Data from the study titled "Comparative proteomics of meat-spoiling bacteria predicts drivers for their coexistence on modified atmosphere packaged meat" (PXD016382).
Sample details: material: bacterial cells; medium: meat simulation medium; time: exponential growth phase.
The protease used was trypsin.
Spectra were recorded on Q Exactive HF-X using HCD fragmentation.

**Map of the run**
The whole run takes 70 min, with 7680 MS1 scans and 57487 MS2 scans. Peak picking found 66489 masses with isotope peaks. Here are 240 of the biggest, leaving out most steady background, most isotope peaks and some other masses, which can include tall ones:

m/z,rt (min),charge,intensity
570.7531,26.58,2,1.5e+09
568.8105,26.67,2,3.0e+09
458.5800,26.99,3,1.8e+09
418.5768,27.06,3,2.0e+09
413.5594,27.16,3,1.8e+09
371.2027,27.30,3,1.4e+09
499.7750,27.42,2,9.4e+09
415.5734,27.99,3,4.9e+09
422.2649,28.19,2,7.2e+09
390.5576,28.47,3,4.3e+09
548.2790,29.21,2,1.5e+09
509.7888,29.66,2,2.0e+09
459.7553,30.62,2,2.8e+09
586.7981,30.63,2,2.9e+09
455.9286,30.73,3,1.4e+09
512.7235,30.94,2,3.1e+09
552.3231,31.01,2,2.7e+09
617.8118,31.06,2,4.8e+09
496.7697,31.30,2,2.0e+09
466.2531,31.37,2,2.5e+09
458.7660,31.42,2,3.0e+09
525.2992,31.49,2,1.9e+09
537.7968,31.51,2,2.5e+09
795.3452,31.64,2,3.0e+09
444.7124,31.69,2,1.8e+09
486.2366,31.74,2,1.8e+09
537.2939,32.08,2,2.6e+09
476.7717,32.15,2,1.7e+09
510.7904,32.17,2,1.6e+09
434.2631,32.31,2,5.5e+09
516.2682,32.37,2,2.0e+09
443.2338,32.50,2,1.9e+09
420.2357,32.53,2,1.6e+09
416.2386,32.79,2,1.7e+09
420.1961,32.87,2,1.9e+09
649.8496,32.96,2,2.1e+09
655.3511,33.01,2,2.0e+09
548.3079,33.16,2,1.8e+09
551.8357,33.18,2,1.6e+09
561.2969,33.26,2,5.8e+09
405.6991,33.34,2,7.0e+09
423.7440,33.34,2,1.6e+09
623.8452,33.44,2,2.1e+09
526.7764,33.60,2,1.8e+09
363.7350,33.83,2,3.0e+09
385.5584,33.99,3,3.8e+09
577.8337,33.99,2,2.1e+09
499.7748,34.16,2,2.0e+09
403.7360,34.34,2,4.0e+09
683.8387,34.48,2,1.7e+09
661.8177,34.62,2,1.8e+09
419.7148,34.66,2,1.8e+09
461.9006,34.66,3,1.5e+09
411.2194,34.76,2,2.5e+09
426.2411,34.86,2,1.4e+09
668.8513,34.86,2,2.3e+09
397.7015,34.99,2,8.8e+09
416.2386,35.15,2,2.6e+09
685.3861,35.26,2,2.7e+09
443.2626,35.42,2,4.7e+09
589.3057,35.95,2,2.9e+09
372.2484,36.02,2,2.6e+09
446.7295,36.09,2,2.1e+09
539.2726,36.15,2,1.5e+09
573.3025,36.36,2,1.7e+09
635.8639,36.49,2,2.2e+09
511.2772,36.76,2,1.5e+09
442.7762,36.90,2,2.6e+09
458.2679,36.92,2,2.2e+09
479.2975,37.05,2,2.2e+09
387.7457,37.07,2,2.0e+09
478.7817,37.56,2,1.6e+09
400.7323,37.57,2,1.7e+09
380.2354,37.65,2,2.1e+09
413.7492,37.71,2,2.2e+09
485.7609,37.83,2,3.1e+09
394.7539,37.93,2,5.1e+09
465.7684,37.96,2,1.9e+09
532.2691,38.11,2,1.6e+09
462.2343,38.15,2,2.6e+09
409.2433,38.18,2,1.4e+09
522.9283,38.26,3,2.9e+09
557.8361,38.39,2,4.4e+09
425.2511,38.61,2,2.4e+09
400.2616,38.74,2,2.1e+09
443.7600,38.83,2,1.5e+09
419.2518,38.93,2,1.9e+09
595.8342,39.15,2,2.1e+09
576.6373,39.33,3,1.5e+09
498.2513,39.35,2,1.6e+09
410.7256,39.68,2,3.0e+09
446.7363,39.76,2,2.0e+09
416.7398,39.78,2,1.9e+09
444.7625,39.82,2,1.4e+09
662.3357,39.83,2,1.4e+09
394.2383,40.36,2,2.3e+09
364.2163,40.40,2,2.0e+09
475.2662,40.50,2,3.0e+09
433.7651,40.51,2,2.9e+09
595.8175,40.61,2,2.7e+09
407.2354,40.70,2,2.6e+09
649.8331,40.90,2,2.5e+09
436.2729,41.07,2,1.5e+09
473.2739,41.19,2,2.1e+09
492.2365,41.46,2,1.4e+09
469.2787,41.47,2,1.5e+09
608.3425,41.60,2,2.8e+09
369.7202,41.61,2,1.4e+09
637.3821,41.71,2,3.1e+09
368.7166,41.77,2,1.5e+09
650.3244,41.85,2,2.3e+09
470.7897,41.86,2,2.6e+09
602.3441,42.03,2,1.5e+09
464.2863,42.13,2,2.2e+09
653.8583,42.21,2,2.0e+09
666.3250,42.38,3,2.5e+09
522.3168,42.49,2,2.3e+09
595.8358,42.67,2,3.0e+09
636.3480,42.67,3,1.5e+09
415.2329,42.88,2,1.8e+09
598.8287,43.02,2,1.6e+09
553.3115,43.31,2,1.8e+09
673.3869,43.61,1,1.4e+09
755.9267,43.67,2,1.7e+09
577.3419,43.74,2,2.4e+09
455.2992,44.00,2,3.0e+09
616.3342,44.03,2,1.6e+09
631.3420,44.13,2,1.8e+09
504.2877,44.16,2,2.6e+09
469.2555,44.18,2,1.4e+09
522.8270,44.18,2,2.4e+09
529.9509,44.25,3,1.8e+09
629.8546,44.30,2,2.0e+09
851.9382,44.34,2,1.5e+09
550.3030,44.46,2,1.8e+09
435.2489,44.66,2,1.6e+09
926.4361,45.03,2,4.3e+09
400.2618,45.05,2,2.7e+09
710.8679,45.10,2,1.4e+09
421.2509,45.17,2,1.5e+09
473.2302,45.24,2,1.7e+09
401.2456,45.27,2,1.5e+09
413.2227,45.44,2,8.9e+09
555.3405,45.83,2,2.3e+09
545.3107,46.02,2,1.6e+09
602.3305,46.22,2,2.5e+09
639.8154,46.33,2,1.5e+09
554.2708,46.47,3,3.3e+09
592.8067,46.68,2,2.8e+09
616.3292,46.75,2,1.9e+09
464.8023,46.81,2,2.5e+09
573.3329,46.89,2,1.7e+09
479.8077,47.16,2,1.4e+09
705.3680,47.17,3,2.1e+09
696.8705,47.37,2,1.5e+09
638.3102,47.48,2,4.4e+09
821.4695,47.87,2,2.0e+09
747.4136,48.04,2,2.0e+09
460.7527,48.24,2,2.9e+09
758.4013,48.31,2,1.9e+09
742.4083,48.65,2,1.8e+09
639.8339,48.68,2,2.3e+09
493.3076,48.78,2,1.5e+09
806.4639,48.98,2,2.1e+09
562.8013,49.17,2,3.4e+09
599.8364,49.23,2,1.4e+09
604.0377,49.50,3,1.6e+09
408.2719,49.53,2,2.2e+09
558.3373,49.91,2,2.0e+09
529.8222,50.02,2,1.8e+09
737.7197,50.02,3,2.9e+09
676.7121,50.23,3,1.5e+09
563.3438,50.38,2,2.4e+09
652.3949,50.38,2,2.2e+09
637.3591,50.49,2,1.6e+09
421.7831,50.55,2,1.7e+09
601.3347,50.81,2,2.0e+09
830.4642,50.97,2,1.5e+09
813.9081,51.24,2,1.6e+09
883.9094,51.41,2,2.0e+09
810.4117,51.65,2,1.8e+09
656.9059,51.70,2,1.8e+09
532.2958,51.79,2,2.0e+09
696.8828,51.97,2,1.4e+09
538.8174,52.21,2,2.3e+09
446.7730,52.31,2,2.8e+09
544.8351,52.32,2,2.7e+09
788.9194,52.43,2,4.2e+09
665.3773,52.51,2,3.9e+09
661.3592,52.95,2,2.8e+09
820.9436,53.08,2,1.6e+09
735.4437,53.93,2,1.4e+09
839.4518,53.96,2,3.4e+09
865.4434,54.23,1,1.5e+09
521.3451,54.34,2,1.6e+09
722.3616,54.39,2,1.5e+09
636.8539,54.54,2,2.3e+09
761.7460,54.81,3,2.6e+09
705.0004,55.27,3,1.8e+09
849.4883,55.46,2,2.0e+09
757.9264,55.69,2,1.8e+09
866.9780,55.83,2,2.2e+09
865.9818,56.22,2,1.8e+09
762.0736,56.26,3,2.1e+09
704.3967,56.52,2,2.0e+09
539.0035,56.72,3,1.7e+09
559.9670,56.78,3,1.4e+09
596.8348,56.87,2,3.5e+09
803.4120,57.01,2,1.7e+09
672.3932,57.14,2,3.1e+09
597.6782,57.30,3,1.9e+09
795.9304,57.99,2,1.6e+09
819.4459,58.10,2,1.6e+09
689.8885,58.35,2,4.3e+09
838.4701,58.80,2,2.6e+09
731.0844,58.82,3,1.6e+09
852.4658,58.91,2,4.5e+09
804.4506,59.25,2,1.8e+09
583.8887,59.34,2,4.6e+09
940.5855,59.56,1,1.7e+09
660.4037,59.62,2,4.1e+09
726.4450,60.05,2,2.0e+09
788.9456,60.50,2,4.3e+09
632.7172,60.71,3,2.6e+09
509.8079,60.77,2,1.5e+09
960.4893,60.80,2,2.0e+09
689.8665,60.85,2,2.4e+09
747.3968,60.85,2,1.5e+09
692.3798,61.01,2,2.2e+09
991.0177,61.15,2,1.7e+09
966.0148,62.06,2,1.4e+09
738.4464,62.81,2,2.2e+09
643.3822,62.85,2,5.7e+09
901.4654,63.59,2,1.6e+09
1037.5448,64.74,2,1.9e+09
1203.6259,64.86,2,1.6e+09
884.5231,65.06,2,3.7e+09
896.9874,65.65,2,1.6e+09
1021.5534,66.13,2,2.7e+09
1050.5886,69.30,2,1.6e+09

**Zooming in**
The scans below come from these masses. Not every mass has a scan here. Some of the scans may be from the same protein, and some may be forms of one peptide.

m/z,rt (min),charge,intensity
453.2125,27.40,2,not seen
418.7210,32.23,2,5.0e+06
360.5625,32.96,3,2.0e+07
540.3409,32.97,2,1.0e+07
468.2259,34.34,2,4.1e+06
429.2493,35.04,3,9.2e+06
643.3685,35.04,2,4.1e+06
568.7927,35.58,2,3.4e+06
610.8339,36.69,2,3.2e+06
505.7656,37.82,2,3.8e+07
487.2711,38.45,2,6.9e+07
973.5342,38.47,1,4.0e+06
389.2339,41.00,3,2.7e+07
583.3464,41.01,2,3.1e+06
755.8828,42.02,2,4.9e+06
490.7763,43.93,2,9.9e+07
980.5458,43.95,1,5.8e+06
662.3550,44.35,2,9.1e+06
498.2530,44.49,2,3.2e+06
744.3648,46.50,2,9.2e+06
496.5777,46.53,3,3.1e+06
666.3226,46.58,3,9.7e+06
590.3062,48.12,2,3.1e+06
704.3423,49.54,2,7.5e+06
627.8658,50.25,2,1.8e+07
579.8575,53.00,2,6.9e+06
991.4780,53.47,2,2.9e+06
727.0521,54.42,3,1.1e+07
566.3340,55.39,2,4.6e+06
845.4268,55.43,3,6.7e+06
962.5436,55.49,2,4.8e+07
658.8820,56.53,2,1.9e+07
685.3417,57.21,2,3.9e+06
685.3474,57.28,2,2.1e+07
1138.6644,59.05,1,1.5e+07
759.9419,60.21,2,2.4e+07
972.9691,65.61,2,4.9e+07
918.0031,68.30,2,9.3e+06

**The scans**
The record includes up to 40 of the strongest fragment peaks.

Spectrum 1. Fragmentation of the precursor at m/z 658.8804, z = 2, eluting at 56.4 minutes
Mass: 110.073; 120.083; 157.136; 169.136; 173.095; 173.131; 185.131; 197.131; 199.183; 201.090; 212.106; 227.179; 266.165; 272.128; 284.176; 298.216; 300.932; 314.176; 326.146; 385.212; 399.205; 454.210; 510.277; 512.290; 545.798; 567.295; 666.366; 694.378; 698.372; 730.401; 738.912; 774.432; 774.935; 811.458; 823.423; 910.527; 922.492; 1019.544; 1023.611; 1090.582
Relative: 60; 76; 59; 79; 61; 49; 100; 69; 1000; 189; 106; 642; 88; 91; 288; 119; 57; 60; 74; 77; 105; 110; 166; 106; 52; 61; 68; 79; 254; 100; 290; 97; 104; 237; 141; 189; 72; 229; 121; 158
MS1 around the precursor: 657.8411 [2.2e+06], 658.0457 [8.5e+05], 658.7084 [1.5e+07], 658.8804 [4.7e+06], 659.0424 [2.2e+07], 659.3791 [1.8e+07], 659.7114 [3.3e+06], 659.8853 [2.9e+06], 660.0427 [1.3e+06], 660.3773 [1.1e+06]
Proposed sequence: IIAPVEGWIYR (99%)
Peaks accounted for: y5 (694.378); y6 (823.423); y7 (922.492); y8 (1019.544); y8 2+ (510.277); y9 (1090.582); y9 2+ (545.798); b2 (227.179); b3 (298.216); a2 (199.183); internal IA-CO (157.136); internal PV-CO (169.136); internal IA (185.131); internal PV (197.131)
Another precursor seems to contribute: ILAEAPNNQLVIWLDHK, 3+, precursor 658.71. Ions: y2 (284.176); y3 (399.205); y4 (512.290); y5 (698.372); y6 (811.458); y7 (910.527); y8 (1023.611)

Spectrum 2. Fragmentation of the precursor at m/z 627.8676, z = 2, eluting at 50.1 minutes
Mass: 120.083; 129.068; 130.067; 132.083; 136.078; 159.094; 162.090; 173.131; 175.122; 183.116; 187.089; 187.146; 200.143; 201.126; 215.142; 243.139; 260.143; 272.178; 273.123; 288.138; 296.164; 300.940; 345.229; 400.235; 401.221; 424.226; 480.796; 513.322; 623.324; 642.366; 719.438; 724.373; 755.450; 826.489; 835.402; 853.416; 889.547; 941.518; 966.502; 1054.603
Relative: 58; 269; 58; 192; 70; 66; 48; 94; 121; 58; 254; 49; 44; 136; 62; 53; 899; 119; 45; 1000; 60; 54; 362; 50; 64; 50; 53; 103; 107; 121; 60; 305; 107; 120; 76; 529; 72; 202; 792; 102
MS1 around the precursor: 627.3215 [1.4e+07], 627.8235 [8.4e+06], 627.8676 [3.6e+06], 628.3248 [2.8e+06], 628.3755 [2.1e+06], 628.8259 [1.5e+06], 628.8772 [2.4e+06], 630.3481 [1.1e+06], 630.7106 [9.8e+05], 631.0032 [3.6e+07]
Proposed sequence: VTIDALEIQPR (99%)
Peaks accounted for: y1 (175.122); y2 (272.178); y3 (400.235); y4 (513.322); y5 (642.366); y6 (755.450); y7 (826.489); y8 (941.518); y9 (1054.603); b2 (201.126); b2-H2O (183.116); a2 (173.131)
Another precursor seems to contribute: TWIETYDGLR, 2+, precursor 627.32. Ions: b2 (288.138); y3 (345.229); b3 (401.221); y5 (623.324); y6 (724.373); y7 (853.416); y8 (966.502)

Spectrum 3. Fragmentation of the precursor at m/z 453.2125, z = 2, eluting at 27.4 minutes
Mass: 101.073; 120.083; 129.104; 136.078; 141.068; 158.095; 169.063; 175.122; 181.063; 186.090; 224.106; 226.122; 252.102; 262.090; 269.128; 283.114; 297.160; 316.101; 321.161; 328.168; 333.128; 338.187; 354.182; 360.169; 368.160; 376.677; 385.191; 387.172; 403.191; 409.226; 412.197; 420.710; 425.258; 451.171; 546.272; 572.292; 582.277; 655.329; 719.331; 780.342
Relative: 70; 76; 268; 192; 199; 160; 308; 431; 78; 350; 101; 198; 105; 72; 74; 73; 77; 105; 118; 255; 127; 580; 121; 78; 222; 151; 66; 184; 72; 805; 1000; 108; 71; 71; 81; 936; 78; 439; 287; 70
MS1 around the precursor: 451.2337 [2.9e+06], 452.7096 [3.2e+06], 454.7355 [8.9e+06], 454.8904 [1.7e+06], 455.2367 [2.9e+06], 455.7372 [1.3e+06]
Proposed sequence: not identified

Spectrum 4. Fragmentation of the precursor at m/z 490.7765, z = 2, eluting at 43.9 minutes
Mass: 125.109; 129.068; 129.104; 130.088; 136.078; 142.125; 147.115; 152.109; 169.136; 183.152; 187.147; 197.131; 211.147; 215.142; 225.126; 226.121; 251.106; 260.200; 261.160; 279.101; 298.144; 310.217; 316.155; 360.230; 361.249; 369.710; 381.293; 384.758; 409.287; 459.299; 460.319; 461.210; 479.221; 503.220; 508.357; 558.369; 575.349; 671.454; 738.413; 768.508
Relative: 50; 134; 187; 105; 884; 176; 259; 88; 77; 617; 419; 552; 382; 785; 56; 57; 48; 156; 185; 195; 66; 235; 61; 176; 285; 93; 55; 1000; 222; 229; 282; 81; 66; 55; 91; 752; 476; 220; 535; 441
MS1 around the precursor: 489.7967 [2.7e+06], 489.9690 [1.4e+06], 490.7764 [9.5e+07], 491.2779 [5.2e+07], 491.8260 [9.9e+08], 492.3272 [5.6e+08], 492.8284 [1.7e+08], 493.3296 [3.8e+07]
Proposed sequence: EIYDVTLK (99%)
Peaks accounted for: y1 (147.115); y2 (260.200); y3 (361.249); y4 (460.319); y5 (575.349); y6 (738.413); y6 2+ (369.710); y1-H2O (129.104); y1-NH3 (130.088); b2-H2O (225.126); b4-H2O (503.220); a2 (215.142); internal DVT-H2O (298.144); internal DVT (316.155); internal YDVT (479.221); immonium Y (136.078)

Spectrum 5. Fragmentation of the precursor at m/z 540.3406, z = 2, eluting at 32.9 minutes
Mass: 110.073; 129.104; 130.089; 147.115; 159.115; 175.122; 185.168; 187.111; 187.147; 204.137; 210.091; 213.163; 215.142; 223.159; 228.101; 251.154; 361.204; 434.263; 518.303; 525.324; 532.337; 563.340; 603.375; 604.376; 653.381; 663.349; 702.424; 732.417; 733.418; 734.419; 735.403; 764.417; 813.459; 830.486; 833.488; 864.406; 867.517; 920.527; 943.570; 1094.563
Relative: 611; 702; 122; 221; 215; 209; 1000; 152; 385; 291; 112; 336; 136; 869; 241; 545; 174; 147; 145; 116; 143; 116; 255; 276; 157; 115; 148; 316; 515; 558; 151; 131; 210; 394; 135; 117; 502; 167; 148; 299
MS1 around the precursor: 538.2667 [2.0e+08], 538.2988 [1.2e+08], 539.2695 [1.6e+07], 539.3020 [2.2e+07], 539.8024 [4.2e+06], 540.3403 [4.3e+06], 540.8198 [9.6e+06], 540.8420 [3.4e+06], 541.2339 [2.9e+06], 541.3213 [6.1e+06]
Proposed sequence: IVTIQHLQK (99%)
Peaks accounted for: y1 (147.115); y4 (525.324); y5 (653.381); y7 (867.517); y7 2+ (434.263); b2 (213.163); y1-H2O (129.104); y1-NH3 (130.089); a2 (185.168); immonium H (110.073)
Another precursor seems to contribute: HIQAISNLGK, 2+, precursor 540.82. Ions: y2 (204.137); b2 (251.154); y5 (518.303); b5 (563.340); y7 (702.424); b7 (764.417); y8 (830.486); y9 (943.570)

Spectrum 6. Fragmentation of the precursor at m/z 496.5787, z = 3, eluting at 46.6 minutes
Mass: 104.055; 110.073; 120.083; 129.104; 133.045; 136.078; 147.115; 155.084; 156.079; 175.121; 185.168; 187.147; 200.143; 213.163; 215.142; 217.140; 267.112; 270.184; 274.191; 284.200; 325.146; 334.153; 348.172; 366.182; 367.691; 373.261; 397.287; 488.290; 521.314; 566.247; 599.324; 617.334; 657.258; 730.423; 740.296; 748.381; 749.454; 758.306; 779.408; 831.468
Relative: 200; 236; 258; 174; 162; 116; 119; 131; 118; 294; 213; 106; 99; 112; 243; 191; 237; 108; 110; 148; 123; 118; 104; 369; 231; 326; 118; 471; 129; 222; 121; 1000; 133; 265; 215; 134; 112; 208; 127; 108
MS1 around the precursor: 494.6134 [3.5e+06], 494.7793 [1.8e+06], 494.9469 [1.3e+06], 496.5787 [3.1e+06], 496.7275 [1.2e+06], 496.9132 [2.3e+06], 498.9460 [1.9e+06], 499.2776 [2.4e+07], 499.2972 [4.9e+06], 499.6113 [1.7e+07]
Proposed sequence: HEVMC[Carbamidomethyl]TLEDVVR (99%)
Peaks accounted for: y1 (175.121); y2 (274.191); y3 (373.261); y4 (488.290); y5 (617.334); y6 (730.423); y7 (831.468); b2 (267.112); b3 (366.182); b5 (657.258); b6 (758.306); y5-H2O (599.324); b3-H2O (348.172); b6-H2O (740.296); internal TL-CO (187.147); internal TL (215.142); immonium M (104.055); immonium H (110.073); immonium C(cam) (133.045)

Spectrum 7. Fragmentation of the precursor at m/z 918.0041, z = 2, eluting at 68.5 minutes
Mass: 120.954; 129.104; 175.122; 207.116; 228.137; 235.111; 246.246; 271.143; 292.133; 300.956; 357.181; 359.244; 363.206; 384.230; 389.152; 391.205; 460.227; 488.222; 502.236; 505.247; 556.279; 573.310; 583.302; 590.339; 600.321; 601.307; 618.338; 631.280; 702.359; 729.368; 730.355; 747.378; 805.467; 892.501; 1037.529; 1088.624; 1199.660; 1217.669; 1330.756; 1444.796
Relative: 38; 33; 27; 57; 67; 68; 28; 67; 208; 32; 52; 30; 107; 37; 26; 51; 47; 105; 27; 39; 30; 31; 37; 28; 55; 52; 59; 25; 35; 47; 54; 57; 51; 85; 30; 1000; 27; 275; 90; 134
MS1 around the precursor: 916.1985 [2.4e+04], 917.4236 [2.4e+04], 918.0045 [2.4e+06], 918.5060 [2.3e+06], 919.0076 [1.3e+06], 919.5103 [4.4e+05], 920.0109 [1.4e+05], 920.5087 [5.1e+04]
Proposed sequence: SFGVNLEPVSGLFEALR (99%)
Peaks accounted for: y1 (175.122); y3 (359.244); y7 (805.467); y8 (892.501); y10 (1088.624); y11 (1217.669); y12 (1330.756); y13 (1444.796); b2 (235.111); b3 (292.133); b4 (391.205); b5 (505.247); b6 (618.338); b7 (747.378); y11-H2O (1199.660); b5-NH3 (488.222); b6-H2O (600.321); b6-NH3 (601.307); b7-H2O (729.368); b7-NH3 (730.355); a2 (207.116); a4 (363.206); a6 (590.339); internal NL (228.137); internal GVN (271.143); internal NLE (357.181); internal GVNL (384.230)

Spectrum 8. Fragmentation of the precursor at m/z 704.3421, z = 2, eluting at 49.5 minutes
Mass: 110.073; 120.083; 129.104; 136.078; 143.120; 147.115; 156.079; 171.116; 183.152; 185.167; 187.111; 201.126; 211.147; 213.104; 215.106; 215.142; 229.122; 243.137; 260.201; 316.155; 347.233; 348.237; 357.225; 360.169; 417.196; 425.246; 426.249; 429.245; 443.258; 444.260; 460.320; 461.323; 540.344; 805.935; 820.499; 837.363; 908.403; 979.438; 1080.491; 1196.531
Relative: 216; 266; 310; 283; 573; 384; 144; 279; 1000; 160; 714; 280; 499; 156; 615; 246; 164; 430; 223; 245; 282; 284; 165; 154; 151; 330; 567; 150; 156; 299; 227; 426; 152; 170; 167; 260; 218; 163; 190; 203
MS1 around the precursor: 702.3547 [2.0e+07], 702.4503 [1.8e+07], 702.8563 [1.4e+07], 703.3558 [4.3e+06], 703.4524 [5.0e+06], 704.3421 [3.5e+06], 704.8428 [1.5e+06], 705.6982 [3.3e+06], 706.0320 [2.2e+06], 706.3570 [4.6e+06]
Proposed sequence: DVITAAGYGEAFGH (99%)
Peaks accounted for: y1 (156.079); y2 (213.104); y3 (360.169); y8 (837.363); y9 (908.403); y10 (979.438); y11 (1080.491); b2 (215.106); b4 (429.245); a2 (187.111); immonium H (110.073); immonium F (120.083); immonium Y (136.078)

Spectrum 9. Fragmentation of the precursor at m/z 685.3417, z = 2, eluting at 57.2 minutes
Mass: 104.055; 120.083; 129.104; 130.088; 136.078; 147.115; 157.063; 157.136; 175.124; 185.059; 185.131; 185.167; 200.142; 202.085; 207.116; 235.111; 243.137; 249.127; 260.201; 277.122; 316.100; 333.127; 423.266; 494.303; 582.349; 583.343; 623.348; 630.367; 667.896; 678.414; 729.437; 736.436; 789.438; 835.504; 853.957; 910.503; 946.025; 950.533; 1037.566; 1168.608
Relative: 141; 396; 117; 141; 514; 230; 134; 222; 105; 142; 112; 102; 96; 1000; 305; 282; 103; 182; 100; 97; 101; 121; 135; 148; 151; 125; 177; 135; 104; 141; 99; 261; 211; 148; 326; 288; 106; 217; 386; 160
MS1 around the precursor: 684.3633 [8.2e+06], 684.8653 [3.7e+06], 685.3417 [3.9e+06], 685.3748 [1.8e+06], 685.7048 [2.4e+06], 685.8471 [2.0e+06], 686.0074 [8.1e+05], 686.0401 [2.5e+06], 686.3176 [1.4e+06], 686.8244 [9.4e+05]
Proposed sequence: SNMSDVIEAYIK (90%)
Peaks accounted for: y1 (147.115); y2 (260.201); y3 (423.266); y4 (494.303); y5 (623.348); y6 (736.436); y7 (835.504); y8 (950.533); y9 (1037.566); y10 (1168.608); b2 (202.085); b3 (333.127); y1-H2O (129.104); y1-NH3 (130.088); b2-NH3 (185.059); b3-NH3 (316.100); internal AY-CO (207.116); internal AY (235.111); internal IE (243.137); immonium M (104.055); immonium Y (136.078)

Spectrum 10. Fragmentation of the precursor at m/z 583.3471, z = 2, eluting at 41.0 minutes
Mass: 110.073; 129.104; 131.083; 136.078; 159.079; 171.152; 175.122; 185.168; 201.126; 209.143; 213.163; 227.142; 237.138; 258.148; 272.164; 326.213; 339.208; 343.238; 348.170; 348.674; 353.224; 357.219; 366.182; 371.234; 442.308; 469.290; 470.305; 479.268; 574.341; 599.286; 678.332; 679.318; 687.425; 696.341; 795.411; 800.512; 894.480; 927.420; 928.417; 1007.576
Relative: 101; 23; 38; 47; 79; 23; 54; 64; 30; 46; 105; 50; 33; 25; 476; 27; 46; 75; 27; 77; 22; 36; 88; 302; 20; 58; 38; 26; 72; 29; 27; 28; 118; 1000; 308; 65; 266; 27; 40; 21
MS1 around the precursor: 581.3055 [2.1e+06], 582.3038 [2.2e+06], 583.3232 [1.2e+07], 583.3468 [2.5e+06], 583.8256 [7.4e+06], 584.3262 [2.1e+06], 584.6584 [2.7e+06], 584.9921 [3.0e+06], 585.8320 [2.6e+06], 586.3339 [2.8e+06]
Proposed sequence: LDHLLAQSLR (99%)
Peaks accounted for: y1 (175.122); y5 (574.341); y6 (687.425); y7 (800.512); y8 2+ (469.290); b3 (366.182); b4 (479.268); b3-H2O (348.170); a2 (201.126); immonium H (110.073)
Another precursor seems to contribute: SAIVVPSYSSR, 2+, precursor 583.32. Ions: b2 (159.079); b3 (272.164); b4 (371.234); b5 (470.305); y5 (599.286); y6 (696.341); y7 (795.411); y8 (894.480)

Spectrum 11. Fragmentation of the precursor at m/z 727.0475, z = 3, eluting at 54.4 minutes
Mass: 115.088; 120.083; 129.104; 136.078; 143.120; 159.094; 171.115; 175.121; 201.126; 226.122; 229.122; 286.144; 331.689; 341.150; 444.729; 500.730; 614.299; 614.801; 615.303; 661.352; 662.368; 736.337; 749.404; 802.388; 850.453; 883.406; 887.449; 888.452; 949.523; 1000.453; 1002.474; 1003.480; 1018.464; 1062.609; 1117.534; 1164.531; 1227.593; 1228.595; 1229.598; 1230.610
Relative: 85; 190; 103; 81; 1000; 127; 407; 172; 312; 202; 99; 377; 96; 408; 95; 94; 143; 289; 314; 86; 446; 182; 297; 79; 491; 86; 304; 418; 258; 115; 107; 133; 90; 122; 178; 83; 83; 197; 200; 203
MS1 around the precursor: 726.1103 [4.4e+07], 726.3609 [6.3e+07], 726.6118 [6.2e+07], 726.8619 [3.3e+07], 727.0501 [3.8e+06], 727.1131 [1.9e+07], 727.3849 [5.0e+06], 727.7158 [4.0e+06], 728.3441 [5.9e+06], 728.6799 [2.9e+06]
Proposed sequence: KMDEQGIESVLVTSPYNLR (90%)
Peaks accounted for: y1 (175.121); y5 (662.368); y5 2+ (331.689); y6 (749.404); y7 (850.453); y8 (949.523); y9 (1062.609); b7 (802.388); b9 (1018.464); b10 (1117.534); b11 (1230.610); b9-H2O (1000.453); b9-H2O 2+ (500.730); internal TSP (286.144); immonium Y (136.078)

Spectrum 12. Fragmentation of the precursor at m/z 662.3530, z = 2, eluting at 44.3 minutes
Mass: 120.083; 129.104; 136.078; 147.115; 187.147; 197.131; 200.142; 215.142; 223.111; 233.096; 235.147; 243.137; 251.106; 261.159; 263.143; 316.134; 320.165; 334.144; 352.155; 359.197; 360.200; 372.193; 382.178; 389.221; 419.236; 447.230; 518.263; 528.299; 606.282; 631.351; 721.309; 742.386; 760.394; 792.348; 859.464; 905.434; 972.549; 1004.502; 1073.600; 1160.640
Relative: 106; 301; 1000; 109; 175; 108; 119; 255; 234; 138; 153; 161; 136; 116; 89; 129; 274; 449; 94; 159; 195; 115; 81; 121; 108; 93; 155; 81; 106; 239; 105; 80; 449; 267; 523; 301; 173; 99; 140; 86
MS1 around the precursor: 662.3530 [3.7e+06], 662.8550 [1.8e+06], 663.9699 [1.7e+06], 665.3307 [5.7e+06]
Proposed sequence: YSTLVELEQNK (99%)
Peaks accounted for: y1 (147.115); y2 (261.159); y3 (389.221); y4 (518.263); y5 (631.351); y6 (760.394); y7 (859.464); y8 (972.549); y9 (1073.600); y10 (1160.640); b2 (251.106); b3 (352.155); y1-H2O (129.104); y3-NH3 (372.193); y6-H2O (742.386); y9-H2O 2+ (528.299); b2-H2O (233.096); b3-H2O (334.144); b4-H2O (447.230); a2 (223.111); internal TL-CO (187.147); internal TL-H2O (197.131); internal TL (215.142); internal EL (243.137); immonium Y (136.078)
Another precursor seems to contribute: GVYVLADSGEGEK, 2+, precursor 662.34. Ions: b3 (320.165); b4 (419.236); y6 (606.282); y7 (721.309); y8 (792.348); y9 (905.434); y10 (1004.502)

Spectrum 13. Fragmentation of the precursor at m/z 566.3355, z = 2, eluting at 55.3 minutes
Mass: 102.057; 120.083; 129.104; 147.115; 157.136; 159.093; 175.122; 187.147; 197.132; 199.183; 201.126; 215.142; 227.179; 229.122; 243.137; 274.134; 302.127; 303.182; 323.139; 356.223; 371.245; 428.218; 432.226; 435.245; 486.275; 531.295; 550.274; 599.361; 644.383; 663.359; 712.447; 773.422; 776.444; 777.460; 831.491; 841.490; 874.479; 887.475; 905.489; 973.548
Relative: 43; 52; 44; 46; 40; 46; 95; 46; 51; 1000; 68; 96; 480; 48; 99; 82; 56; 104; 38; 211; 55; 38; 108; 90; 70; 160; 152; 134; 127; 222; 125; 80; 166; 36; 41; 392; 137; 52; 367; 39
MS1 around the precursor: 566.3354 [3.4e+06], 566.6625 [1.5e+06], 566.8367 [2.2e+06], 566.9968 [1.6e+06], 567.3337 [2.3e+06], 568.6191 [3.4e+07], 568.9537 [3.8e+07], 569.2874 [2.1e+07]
Proposed sequence: LIEIIDLM[Oxidation]R (99%)
Peaks accounted for: y1 (175.122); y3 (435.245); y4 (550.274); y5 (663.359); y6 (776.444); y7 (905.489); b2 (227.179); b3 (356.223); y3-CH4SO (371.245); y4-CH4SO (486.275); y5-CH4SO (599.361); y6-CH4SO (712.447); y7-CH4SO (841.490); y7-H2O (887.475); a2 (199.183); internal ID-CO (201.126); internal IE-CO (215.142); internal ID (229.122); internal IE (243.137); immonium E (102.057)
Another precursor seems to contribute: LLAPGTTAVTELVEQR, 3+, precursor 566.66. Ions: y2 (303.182); y3 (432.226); y4 (531.295); y5 (644.383); y6 (773.422); y7 (874.479); y8 (973.548)

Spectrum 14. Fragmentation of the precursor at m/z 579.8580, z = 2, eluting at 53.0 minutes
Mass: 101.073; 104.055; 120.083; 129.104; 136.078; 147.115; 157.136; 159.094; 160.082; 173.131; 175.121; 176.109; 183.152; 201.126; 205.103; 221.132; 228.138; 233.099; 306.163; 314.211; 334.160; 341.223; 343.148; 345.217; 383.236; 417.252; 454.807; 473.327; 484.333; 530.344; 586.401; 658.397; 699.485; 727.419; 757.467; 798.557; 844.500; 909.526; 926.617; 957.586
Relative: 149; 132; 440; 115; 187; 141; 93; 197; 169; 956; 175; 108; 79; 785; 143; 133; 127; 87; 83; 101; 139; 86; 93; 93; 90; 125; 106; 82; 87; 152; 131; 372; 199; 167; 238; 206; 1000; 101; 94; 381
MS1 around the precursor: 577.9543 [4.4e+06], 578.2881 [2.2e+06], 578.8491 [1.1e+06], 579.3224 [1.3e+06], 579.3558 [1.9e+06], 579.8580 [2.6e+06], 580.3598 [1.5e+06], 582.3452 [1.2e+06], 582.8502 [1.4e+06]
Proposed sequence: MTQVLINIVK (90%)
Peaks accounted for: y1 (147.115); y5 (586.401); y6 (699.485); y7 (798.557); y8 (926.617); b2 (233.099); y1-H2O (129.104); b3-H2O (343.148); a2 (205.103); immonium Q (101.073); immonium M (104.055)
Another precursor seems to contribute: SLISVQIIER, 2+, precursor 579.35. Ions: y1 (175.121); b2 (201.126); b3 (314.211); y3 (417.252); y5 (658.397); y6 (757.467); y7 (844.500); y8 (957.586)

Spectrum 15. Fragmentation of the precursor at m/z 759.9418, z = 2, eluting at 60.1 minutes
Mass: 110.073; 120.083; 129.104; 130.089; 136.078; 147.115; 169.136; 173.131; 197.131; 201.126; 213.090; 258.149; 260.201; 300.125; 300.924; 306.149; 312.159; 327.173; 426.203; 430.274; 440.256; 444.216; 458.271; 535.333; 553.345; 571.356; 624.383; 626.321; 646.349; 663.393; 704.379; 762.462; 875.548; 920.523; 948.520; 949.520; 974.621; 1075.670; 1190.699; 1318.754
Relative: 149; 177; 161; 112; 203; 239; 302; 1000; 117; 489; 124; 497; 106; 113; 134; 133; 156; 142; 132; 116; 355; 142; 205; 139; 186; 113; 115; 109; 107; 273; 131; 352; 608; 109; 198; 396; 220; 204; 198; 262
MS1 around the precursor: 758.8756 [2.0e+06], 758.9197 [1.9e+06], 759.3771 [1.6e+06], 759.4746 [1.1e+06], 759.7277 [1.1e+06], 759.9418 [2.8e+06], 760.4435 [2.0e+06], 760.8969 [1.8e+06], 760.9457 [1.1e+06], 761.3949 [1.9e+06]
Proposed sequence: SLGADTVLVQQFLK (99%)
Peaks accounted for: y1 (147.115); y2 (260.201); y4 (535.333); y5 (663.393); y6 (762.462); y7 (875.548); y8 (974.621); y9 (1075.670); y10 (1190.699); y12 (1318.754); b2 (201.126); b3 (258.149); b5 (444.216); y1-H2O (129.104); y1-NH3 (130.089); b5-H2O (426.203); b7-H2O (626.321); a2 (173.131); immonium F (120.083)

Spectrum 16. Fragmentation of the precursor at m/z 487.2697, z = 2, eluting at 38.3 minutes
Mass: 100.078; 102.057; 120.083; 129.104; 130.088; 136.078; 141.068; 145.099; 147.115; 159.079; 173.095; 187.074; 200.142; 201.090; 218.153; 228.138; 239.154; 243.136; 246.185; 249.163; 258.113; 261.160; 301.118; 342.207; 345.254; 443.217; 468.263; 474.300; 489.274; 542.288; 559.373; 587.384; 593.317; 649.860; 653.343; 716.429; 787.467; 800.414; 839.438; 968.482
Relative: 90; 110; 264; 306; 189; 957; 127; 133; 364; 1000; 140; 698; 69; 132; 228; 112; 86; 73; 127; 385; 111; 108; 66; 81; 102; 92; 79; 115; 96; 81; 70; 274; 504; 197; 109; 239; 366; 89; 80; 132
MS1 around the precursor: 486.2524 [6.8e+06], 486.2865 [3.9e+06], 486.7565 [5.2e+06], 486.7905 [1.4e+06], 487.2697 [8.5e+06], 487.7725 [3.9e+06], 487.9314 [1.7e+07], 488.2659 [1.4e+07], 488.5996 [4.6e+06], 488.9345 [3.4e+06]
Proposed sequence: DAAEIEVVK (99%)
Peaks accounted for: y1 (147.115); y2 (246.185); y3 (345.254); y4 (474.300); y5 (587.384); y6 (716.429); y7 (787.467); b2 (187.074); b3 (258.113); y1-H2O (129.104); y1-NH3 (130.088); a2 (159.079); internal AE-CO (173.095); internal AE (201.090); internal EI (243.136); internal IEV (342.207); internal AEIE (443.217); immonium E (102.057)

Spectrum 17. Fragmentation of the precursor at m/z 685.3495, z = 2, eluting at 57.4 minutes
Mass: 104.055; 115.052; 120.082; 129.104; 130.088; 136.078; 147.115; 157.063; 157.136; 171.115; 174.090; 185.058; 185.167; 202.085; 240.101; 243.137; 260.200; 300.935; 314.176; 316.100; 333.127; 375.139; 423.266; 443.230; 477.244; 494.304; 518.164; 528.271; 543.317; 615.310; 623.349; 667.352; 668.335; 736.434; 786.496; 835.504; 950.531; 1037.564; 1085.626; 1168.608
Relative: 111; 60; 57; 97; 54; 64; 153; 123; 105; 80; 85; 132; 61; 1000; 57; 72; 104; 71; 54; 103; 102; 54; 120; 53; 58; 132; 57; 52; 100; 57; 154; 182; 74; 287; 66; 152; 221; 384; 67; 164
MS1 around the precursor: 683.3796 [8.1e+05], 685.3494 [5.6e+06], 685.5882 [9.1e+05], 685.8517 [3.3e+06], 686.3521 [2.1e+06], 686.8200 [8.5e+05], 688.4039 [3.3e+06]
Same precursor as scan 9 and at about the same time. Recurring here: that scan's y3, y4, y5, y6, y7, y8, y9 and y10.
Proposed sequence: SNMSDVIEAYIK (99%)
Peaks accounted for: y1 (147.115); y2 (260.200); y3 (423.266); y4 (494.304); y5 (623.349); y6 (736.434); y7 (835.504); y8 (950.531); y9 (1037.564); y10 (1168.608); b2 (202.085); b3 (333.127); y1-H2O (129.104); y1-NH3 (130.088); b2-NH3 (185.058); b3-NH3 (316.100); b5-NH3 (518.164); a2 (174.090); internal IE (243.137); internal IEA (314.176); internal IEAY (477.244); immonium M (104.055); immonium Y (136.078)

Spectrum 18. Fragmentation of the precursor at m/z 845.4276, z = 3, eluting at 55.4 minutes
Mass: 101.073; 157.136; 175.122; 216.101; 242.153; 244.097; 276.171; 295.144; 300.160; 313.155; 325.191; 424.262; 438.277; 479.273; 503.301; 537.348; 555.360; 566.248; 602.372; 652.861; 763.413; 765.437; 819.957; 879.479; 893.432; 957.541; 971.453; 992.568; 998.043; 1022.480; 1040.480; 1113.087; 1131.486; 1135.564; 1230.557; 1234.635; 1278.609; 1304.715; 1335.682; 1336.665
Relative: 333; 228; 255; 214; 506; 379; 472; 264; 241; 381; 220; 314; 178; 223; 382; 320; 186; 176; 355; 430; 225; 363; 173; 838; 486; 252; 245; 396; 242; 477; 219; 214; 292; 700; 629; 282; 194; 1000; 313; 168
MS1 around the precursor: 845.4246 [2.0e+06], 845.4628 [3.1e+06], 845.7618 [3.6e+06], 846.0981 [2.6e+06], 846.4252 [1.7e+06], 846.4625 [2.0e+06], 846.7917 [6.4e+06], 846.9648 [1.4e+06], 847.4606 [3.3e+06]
Proposed sequence: NEMALHFQC[Carbamidomethyl]VPSQINYVINTR (99%)
Peaks accounted for: y1 (175.122); y2 (276.171); y4 (503.301); y5 (602.372); y6 (765.437); y7 (879.479); y8 (992.568); y11 (1304.715); y11 2+ (652.861); b2 (244.097); b8 (971.453); b9 (1131.486); b9 2+ (566.248); b10 (1230.557); a2 (216.101); internal QI (242.153); internal PSQ-H2O (295.144); internal PSQ (313.155); immonium Q (101.073)

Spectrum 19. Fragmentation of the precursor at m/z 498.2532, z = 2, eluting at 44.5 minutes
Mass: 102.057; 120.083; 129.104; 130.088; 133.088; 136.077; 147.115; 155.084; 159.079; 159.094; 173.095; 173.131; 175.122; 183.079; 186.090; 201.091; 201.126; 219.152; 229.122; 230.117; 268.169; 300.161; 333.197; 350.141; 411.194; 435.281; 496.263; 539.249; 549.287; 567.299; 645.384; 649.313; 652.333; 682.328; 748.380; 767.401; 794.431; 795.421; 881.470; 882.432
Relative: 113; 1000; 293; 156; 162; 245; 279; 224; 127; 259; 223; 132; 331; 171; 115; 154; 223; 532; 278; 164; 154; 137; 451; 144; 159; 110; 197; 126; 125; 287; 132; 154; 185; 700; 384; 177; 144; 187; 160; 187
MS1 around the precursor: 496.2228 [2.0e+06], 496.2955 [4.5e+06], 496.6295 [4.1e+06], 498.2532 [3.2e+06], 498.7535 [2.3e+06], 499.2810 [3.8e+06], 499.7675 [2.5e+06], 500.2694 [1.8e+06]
Proposed sequence: EAIDAYWK (99%)
Peaks accounted for: y1 (147.115); y2 (333.197); y3 (496.263); y4 (567.299); y5 (682.328); y6 (795.421); b2 (201.091); y1-H2O (129.104); y1-NH3 (130.088); y4-H2O (549.287); b2-H2O (183.079); b4-H2O (411.194); a1 (102.057); a2 (173.095); internal AID (300.161); internal DAY (350.141); immonium Y (136.077); immonium W (159.094)

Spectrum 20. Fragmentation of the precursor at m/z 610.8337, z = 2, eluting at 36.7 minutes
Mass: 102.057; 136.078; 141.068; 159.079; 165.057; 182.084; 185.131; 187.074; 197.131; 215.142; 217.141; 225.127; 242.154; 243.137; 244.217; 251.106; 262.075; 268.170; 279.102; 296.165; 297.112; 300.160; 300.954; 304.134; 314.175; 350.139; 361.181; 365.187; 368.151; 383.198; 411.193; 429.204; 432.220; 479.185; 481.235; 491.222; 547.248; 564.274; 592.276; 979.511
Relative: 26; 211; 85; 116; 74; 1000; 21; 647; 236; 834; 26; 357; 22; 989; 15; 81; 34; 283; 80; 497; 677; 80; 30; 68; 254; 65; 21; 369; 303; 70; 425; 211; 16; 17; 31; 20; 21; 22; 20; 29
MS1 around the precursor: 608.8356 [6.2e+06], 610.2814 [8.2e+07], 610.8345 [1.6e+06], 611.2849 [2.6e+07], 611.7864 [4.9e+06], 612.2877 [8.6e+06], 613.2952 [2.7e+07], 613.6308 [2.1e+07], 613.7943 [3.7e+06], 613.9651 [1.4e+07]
Proposed sequence: IQWVHPTPDK (60%) or none of these (40%)
Peaks accounted for: y8 (979.511); b2 (242.154); b2-NH3 (225.127)

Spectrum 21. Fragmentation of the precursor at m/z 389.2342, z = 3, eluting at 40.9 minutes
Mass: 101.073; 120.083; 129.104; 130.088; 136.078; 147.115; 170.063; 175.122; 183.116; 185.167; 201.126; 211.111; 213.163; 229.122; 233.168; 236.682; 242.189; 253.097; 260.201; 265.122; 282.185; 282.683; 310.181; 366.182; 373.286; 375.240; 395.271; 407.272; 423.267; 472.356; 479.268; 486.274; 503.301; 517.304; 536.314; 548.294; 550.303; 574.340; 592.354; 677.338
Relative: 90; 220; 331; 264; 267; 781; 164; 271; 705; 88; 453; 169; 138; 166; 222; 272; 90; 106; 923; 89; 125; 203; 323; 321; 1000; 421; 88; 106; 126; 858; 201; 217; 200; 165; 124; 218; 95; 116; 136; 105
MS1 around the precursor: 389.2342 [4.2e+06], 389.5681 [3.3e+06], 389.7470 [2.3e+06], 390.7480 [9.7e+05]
The same neutral mass as scan 10, in a different charge state and at about the same time. Shared peaks include scan 10's b3, b4, y1 and y5.
Proposed sequence: LDHLLAQSLR (99%)
Peaks accounted for: y1 (175.122); y3 (375.240); y4 (503.301); y5 (574.340); b2 (229.122); b3 (366.182); b4 (479.268); b5 (592.354); y4-NH3 (486.274); b2-H2O (211.111); a2 (201.126); immonium Q (101.073)

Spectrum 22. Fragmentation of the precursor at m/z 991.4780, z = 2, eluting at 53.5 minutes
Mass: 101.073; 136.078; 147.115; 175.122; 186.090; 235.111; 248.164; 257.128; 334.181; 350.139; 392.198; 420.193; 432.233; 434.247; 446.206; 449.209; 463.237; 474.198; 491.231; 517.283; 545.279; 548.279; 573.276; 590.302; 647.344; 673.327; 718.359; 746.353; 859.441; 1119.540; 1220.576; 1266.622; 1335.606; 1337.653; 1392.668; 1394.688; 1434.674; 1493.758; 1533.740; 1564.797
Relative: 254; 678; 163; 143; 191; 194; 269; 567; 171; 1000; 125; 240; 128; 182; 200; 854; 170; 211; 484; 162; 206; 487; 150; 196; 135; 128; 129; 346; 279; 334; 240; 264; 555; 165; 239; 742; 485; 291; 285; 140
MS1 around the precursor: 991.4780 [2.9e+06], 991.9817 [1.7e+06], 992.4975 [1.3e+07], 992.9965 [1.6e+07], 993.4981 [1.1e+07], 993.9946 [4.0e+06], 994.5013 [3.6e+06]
Proposed sequence: DAYVVVDTEMLNDDVQR (99%)
Peaks accounted for: y1 (175.122); y4 (517.283); y6 (746.353); y7 (859.441); y10 (1220.576); y11 (1335.606); y12 (1434.674); y13 (1533.740); b3 (350.139); b4 (449.209); b5 (548.279); b6 (647.344); internal AY (235.111); internal AYV (334.181); immonium Q (101.073); immonium Y (136.078)

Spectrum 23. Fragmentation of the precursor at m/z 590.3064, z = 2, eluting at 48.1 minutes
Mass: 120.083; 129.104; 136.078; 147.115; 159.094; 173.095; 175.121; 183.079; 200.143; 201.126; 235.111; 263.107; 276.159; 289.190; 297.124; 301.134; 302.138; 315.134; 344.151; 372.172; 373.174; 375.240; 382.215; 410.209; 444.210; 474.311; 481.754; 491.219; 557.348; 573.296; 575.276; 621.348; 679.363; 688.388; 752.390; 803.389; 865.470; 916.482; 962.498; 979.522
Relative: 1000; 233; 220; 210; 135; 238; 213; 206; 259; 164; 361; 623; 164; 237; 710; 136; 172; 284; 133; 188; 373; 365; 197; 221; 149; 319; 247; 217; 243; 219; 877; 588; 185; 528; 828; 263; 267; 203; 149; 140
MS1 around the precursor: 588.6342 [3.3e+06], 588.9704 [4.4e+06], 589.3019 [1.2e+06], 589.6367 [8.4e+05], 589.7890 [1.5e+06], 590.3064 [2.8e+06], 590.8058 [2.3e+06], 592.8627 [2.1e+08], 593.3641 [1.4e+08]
Proposed sequence: EANLMM[Oxidation]VSLR (98%)
Peaks accounted for: y1 (175.121); y3 (375.240); y4 (474.311); y5 (621.348); y6 (752.390); y7 (865.470); y8 (979.522); b3 (315.134); y5-CH4SO (557.348); y6-CH4SO (688.388); y8-NH3 (962.498); y8-NH3 2+ (481.754); b2-H2O (183.079); b3-H2O (297.124); b4-H2O (410.209); a2 (173.095)
Another precursor seems to contribute: FDIDIPSDEK, 2+, precursor 589.79. Ions: y1 (147.115); b2 (263.107); y2 (276.159); b4 (491.219); y5 (575.276); y7 (803.389); y8 (916.482)

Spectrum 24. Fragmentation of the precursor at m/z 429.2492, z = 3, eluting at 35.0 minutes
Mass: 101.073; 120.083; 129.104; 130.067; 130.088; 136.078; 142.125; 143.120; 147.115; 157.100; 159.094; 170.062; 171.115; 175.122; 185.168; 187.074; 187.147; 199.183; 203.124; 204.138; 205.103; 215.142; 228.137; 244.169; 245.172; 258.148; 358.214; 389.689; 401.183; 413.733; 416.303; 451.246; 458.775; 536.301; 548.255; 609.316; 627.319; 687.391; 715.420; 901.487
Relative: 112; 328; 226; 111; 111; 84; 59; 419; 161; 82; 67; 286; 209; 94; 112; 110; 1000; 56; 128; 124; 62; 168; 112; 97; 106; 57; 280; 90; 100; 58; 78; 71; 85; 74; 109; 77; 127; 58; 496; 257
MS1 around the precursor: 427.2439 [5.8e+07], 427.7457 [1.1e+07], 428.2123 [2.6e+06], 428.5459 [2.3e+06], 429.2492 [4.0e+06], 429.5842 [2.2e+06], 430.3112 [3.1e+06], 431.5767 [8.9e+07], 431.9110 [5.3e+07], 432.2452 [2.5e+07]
Proposed sequence: TIAVGEPSDKLR (90%)
Peaks accounted for: y1 (175.122); y3 (416.303); y6 (715.420); y6 2+ (358.214); y8 (901.487); y8 2+ (451.246); y10 2+ (536.301); b2 (215.142); y7-H2O 2+ (413.733); a2 (187.147); internal AVG (228.137)

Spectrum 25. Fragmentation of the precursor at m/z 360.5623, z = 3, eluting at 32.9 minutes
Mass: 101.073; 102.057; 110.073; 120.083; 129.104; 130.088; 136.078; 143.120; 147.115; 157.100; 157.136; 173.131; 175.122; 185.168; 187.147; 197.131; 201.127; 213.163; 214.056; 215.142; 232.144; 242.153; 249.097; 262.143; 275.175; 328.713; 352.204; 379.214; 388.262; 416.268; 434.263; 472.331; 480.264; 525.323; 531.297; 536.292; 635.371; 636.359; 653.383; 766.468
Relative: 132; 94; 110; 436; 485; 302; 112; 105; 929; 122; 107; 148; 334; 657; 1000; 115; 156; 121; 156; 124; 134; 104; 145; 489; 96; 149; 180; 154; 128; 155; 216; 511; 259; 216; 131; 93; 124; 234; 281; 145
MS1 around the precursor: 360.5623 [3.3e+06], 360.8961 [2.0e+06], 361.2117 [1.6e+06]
Same neutral mass as scan 5, in a different charge state and at about the same time. Recurring here: scan 5's b2, y1, y4, y5 and y7 2+.
Proposed sequence: IVTIQHLQK (99%)
Peaks accounted for: y1 (147.115); y2 (275.175); y3 (388.262); y4 (525.323); y5 (653.383); y6 (766.468); y7 2+ (434.263); b2 (213.163); y1-H2O (129.104); y1-NH3 (130.088); y5-NH3 (636.359); a2 (185.168); internal IQH (379.214); internal TIQH (480.264); immonium Q (101.073); immonium H (110.073)

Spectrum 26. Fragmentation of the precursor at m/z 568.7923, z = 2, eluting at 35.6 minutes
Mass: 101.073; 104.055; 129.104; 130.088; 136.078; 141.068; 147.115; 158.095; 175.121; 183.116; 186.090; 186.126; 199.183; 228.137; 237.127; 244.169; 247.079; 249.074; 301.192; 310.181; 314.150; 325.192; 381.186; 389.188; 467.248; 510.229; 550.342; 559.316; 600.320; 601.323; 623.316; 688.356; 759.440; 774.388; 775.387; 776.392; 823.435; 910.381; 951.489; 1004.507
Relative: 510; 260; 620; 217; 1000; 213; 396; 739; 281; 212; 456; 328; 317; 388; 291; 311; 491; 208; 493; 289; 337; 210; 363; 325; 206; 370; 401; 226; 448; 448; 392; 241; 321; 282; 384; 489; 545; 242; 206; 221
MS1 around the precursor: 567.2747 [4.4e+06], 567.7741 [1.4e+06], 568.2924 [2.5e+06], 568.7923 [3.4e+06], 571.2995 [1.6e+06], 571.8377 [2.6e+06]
Proposed sequence: NAQSLLESM[Oxidation]K (99%)
Peaks accounted for: y1 (147.115); y3 (381.186); y4 (510.229); y5 (623.316); y7 (823.435); y8 (951.489); b2 (186.090); b3 (314.150); y1-H2O (129.104); y1-NH3 (130.088); y5-CH4SO (559.316); y7-CH4SO (759.440); y8-H2O 2+ (467.248); a2 (158.095); immonium Q (101.073); immonium M (104.055)

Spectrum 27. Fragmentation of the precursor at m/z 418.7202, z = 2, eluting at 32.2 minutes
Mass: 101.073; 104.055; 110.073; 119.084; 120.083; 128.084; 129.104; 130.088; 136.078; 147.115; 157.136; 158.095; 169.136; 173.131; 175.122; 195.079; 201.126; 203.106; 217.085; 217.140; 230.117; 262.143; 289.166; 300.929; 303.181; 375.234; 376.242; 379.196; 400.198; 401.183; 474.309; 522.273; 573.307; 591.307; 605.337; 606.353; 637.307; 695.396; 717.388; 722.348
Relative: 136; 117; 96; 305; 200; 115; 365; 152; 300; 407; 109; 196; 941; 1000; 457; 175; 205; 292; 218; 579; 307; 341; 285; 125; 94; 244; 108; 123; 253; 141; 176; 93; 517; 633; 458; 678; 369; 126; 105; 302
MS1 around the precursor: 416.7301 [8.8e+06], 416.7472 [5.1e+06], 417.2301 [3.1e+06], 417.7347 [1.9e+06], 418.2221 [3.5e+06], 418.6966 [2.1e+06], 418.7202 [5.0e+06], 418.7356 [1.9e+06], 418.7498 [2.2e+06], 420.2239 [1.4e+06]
Proposed sequence: LMSEIDK picked at isotope +1 (95%)
Peaks accounted for: y1 (147.115); y2 (262.143); y5 (591.307); y6 (722.348); y1-NH3 (130.088); a2 (217.140); immonium M (104.055)

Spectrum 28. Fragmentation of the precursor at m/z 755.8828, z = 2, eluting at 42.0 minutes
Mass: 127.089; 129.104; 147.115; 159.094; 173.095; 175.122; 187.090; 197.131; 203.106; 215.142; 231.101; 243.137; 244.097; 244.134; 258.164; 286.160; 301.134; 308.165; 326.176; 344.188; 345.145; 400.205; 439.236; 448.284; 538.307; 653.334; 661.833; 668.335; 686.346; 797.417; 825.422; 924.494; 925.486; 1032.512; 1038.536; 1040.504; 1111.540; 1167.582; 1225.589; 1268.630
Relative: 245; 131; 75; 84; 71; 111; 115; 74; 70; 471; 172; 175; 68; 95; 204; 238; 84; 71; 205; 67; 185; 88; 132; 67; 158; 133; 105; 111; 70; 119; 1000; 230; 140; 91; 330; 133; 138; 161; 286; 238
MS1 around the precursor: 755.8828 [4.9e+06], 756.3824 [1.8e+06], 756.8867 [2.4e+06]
Proposed sequence: EITENVATDVTYR (99%)
Peaks accounted for: y1 (175.122); y3 (439.236); y4 (538.307); y5 (653.334); y7 (825.422); y8 (924.494); y9 (1038.536); y10 (1167.582); y11 (1268.630); b2 (243.137); b3 (344.188); b6 (686.346); b3-H2O (326.176); b6-H2O (668.335); a2 (215.142); internal AT (173.095); internal TE-CO (203.106); internal TE (231.101); internal EN (244.097); internal TEN (345.145)
Another precursor seems to contribute: VWNADQGYESTLK, 2+, precursor 755.88. Ions: y1 (147.115); b2 (286.160); b3 (400.205); y4 (448.284); y7 (797.417); y9 (1040.504); y10 (1111.540); y11 (1225.589)

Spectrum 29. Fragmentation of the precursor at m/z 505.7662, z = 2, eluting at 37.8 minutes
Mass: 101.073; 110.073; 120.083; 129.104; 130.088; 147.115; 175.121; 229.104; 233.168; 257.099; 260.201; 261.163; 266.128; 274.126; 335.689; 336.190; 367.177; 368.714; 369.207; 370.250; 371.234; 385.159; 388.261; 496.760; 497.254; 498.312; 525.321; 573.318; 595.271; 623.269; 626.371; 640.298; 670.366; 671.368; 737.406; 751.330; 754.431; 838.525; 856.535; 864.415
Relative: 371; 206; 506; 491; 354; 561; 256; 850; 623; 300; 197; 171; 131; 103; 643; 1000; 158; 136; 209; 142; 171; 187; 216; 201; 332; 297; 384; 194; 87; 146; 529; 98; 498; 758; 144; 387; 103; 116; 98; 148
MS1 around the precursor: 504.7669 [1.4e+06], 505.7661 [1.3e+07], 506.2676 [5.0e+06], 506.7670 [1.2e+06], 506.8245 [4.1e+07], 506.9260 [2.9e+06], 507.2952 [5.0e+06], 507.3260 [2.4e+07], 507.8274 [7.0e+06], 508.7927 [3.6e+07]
Proposed sequence: C[Carbamidomethyl]LQ[Ammonia-loss]THQLK (70%) or none of these (30%)
Peaks accounted for: y1 (147.115); y2 (260.201); y3 (388.261); y4 (525.321); y5 (626.371); y6 (737.406); y6 2+ (369.207); b2 (274.126); b3 (385.159); b5 (623.269); b6 (751.330); b7 (864.415); y1-H2O (129.104); y1-NH3 (130.088); y3-H2O (370.250); y3-NH3 (371.234); a5 (595.271); parent-H2O 2+ (496.760); parent-NH3 2+ (497.254); internal THQ (367.177); immonium Q (101.073); immonium H (110.073)

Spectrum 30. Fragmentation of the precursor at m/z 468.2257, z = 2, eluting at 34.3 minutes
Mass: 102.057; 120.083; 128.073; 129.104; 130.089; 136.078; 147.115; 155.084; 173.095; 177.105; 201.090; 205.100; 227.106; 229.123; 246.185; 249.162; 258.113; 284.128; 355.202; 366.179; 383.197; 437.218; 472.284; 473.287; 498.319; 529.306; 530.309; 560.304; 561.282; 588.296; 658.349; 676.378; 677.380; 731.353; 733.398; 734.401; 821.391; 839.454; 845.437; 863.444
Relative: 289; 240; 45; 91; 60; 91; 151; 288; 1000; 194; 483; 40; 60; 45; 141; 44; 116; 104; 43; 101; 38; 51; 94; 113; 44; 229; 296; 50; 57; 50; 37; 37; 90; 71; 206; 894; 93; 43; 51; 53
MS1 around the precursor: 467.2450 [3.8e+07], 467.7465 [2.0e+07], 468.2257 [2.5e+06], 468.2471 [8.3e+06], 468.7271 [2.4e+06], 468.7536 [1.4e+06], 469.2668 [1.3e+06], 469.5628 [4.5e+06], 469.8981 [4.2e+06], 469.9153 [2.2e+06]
Proposed sequence: none found

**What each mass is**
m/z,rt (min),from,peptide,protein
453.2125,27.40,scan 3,unknown,-
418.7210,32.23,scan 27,LMSEIDK picked at isotope +1,cdnD
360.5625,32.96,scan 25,IVTIQHLQK,yxdL
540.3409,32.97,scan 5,IVTIQHLQK,yxdL
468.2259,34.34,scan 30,unknown,-
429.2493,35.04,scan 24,TIAVGEPSDKLR,Aminopeptidase P family protein (A0A1D2KV11)
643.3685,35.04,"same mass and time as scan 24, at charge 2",TIAVGEPSDKLR,Aminopeptidase P family protein (A0A1D2KV11)
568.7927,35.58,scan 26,NAQSLLESM[Oxidation]K,yxdL
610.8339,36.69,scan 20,IQWVHPTPDK (uncertain),"trmNF, if the peptide is right"
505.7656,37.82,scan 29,C[Carbamidomethyl]LQ[Ammonia-loss]THQLK (uncertain),"Aminopeptidase P family protein (A0A1D2KV11), if the peptide is right"
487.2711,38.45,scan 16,DAAEIEVVK,Aminopeptidase P family protein (A0A1D2KV11)
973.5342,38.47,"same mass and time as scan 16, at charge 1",DAAEIEVVK,Aminopeptidase P family protein (A0A1D2KV11)
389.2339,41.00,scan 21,LDHLLAQSLR,trmNF
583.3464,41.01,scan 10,LDHLLAQSLR,trmNF
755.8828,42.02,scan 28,EITENVATDVTYR,Transcriptional regulator CtsR (A0A291C1A4)
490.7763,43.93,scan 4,EIYDVTLK,Aminopeptidase P family protein (A0A1D2KV11)
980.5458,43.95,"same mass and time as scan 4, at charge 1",EIYDVTLK,Aminopeptidase P family protein (A0A1D2KV11)
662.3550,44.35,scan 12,YSTLVELEQNK,cdnD
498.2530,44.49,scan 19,EAIDAYWK,cdnD
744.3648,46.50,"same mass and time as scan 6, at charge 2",HEVMC[Carbamidomethyl]TLEDVVR,trmNF
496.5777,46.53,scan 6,HEVMC[Carbamidomethyl]TLEDVVR,trmNF
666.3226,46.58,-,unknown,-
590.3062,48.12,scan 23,EANLMM[Oxidation]VSLR,Transcriptional regulator CtsR (A0A291C1A4)
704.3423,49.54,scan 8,DVITAAGYGEAFGH,Aminopeptidase P family protein (A0A1D2KV11)
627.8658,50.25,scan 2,VTIDALEIQPR,trmNF
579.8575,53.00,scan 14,MTQVLINIVK,histidine kinase (A0A291KHN0)
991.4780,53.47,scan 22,DAYVVVDTEMLNDDVQR,cdnD
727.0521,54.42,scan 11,KMDEQGIESVLVTSPYNLR,Aminopeptidase P family protein (A0A1D2KV11)
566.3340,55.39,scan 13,LIEIIDLM[Oxidation]R,trmNF
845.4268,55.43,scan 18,NEMALHFQC[Carbamidomethyl]VPSQINYVINTR,Transcriptional regulator CtsR (A0A291C1A4)
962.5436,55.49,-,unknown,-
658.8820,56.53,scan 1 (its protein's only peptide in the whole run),IIAPVEGWIYR,kdpA (rests on one peptide)
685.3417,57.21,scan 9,SNMSDVIEAYIK,Transcriptional regulator CtsR (A0A291C1A4)
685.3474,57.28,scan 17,SNMSDVIEAYIK,Transcriptional regulator CtsR (A0A291C1A4)
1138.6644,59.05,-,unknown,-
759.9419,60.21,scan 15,SLGADTVLVQQFLK,cdnD
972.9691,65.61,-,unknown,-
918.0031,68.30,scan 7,SFGVNLEPVSGLFEALR,Aminopeptidase P family protein (A0A1D2KV11)

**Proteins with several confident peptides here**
- Scans 2, 6, 10, 13 and 21: 4 peptides of tRNA1(Val) (Adenine(37)-N6)-methyltransferase (trmNF, A0A2X0R151). These scans cover residues 11-20, 70-80, 146-157 and 178-186 of its 247 residues. Scan 20 may belong here too.
- Scans 4, 7, 8, 11, 16 and 24: 6 peptides of Aminopeptidase P family protein (CNY62_01680, A0A1D2KV11). These scans cover residues 10-28, 109-125, 129-137, 227-246 and 270-283 of its 353 residues. Scan 29 may belong here too.
- Scans 5, 25 and 26: 2 peptides of ABC transporter (ATP-binding protein) efflux of cationic peptides bacitracin ABC efflux transporter (yxdL, A0A1D2L950). These scans cover residues 5-13 and 181-190 of its 252 residues.
- Scans 9, 17, 18, 23 and 28: 4 peptides of Transcriptional regulator CtsR (CNY62_06325, A0A291C1A4). These scans cover residues 4-15, 29-49, 93-105 and 116-125 of its 154 residues.
- Scans 12, 15, 19, 22 and 27: 5 peptides of Cyclic-di-AMP phosphodiesterase (cdnD, A0A1D2KFL5). These scans cover residues 235-245, 371-394, 524-537 and 649-656 of its 659 residues.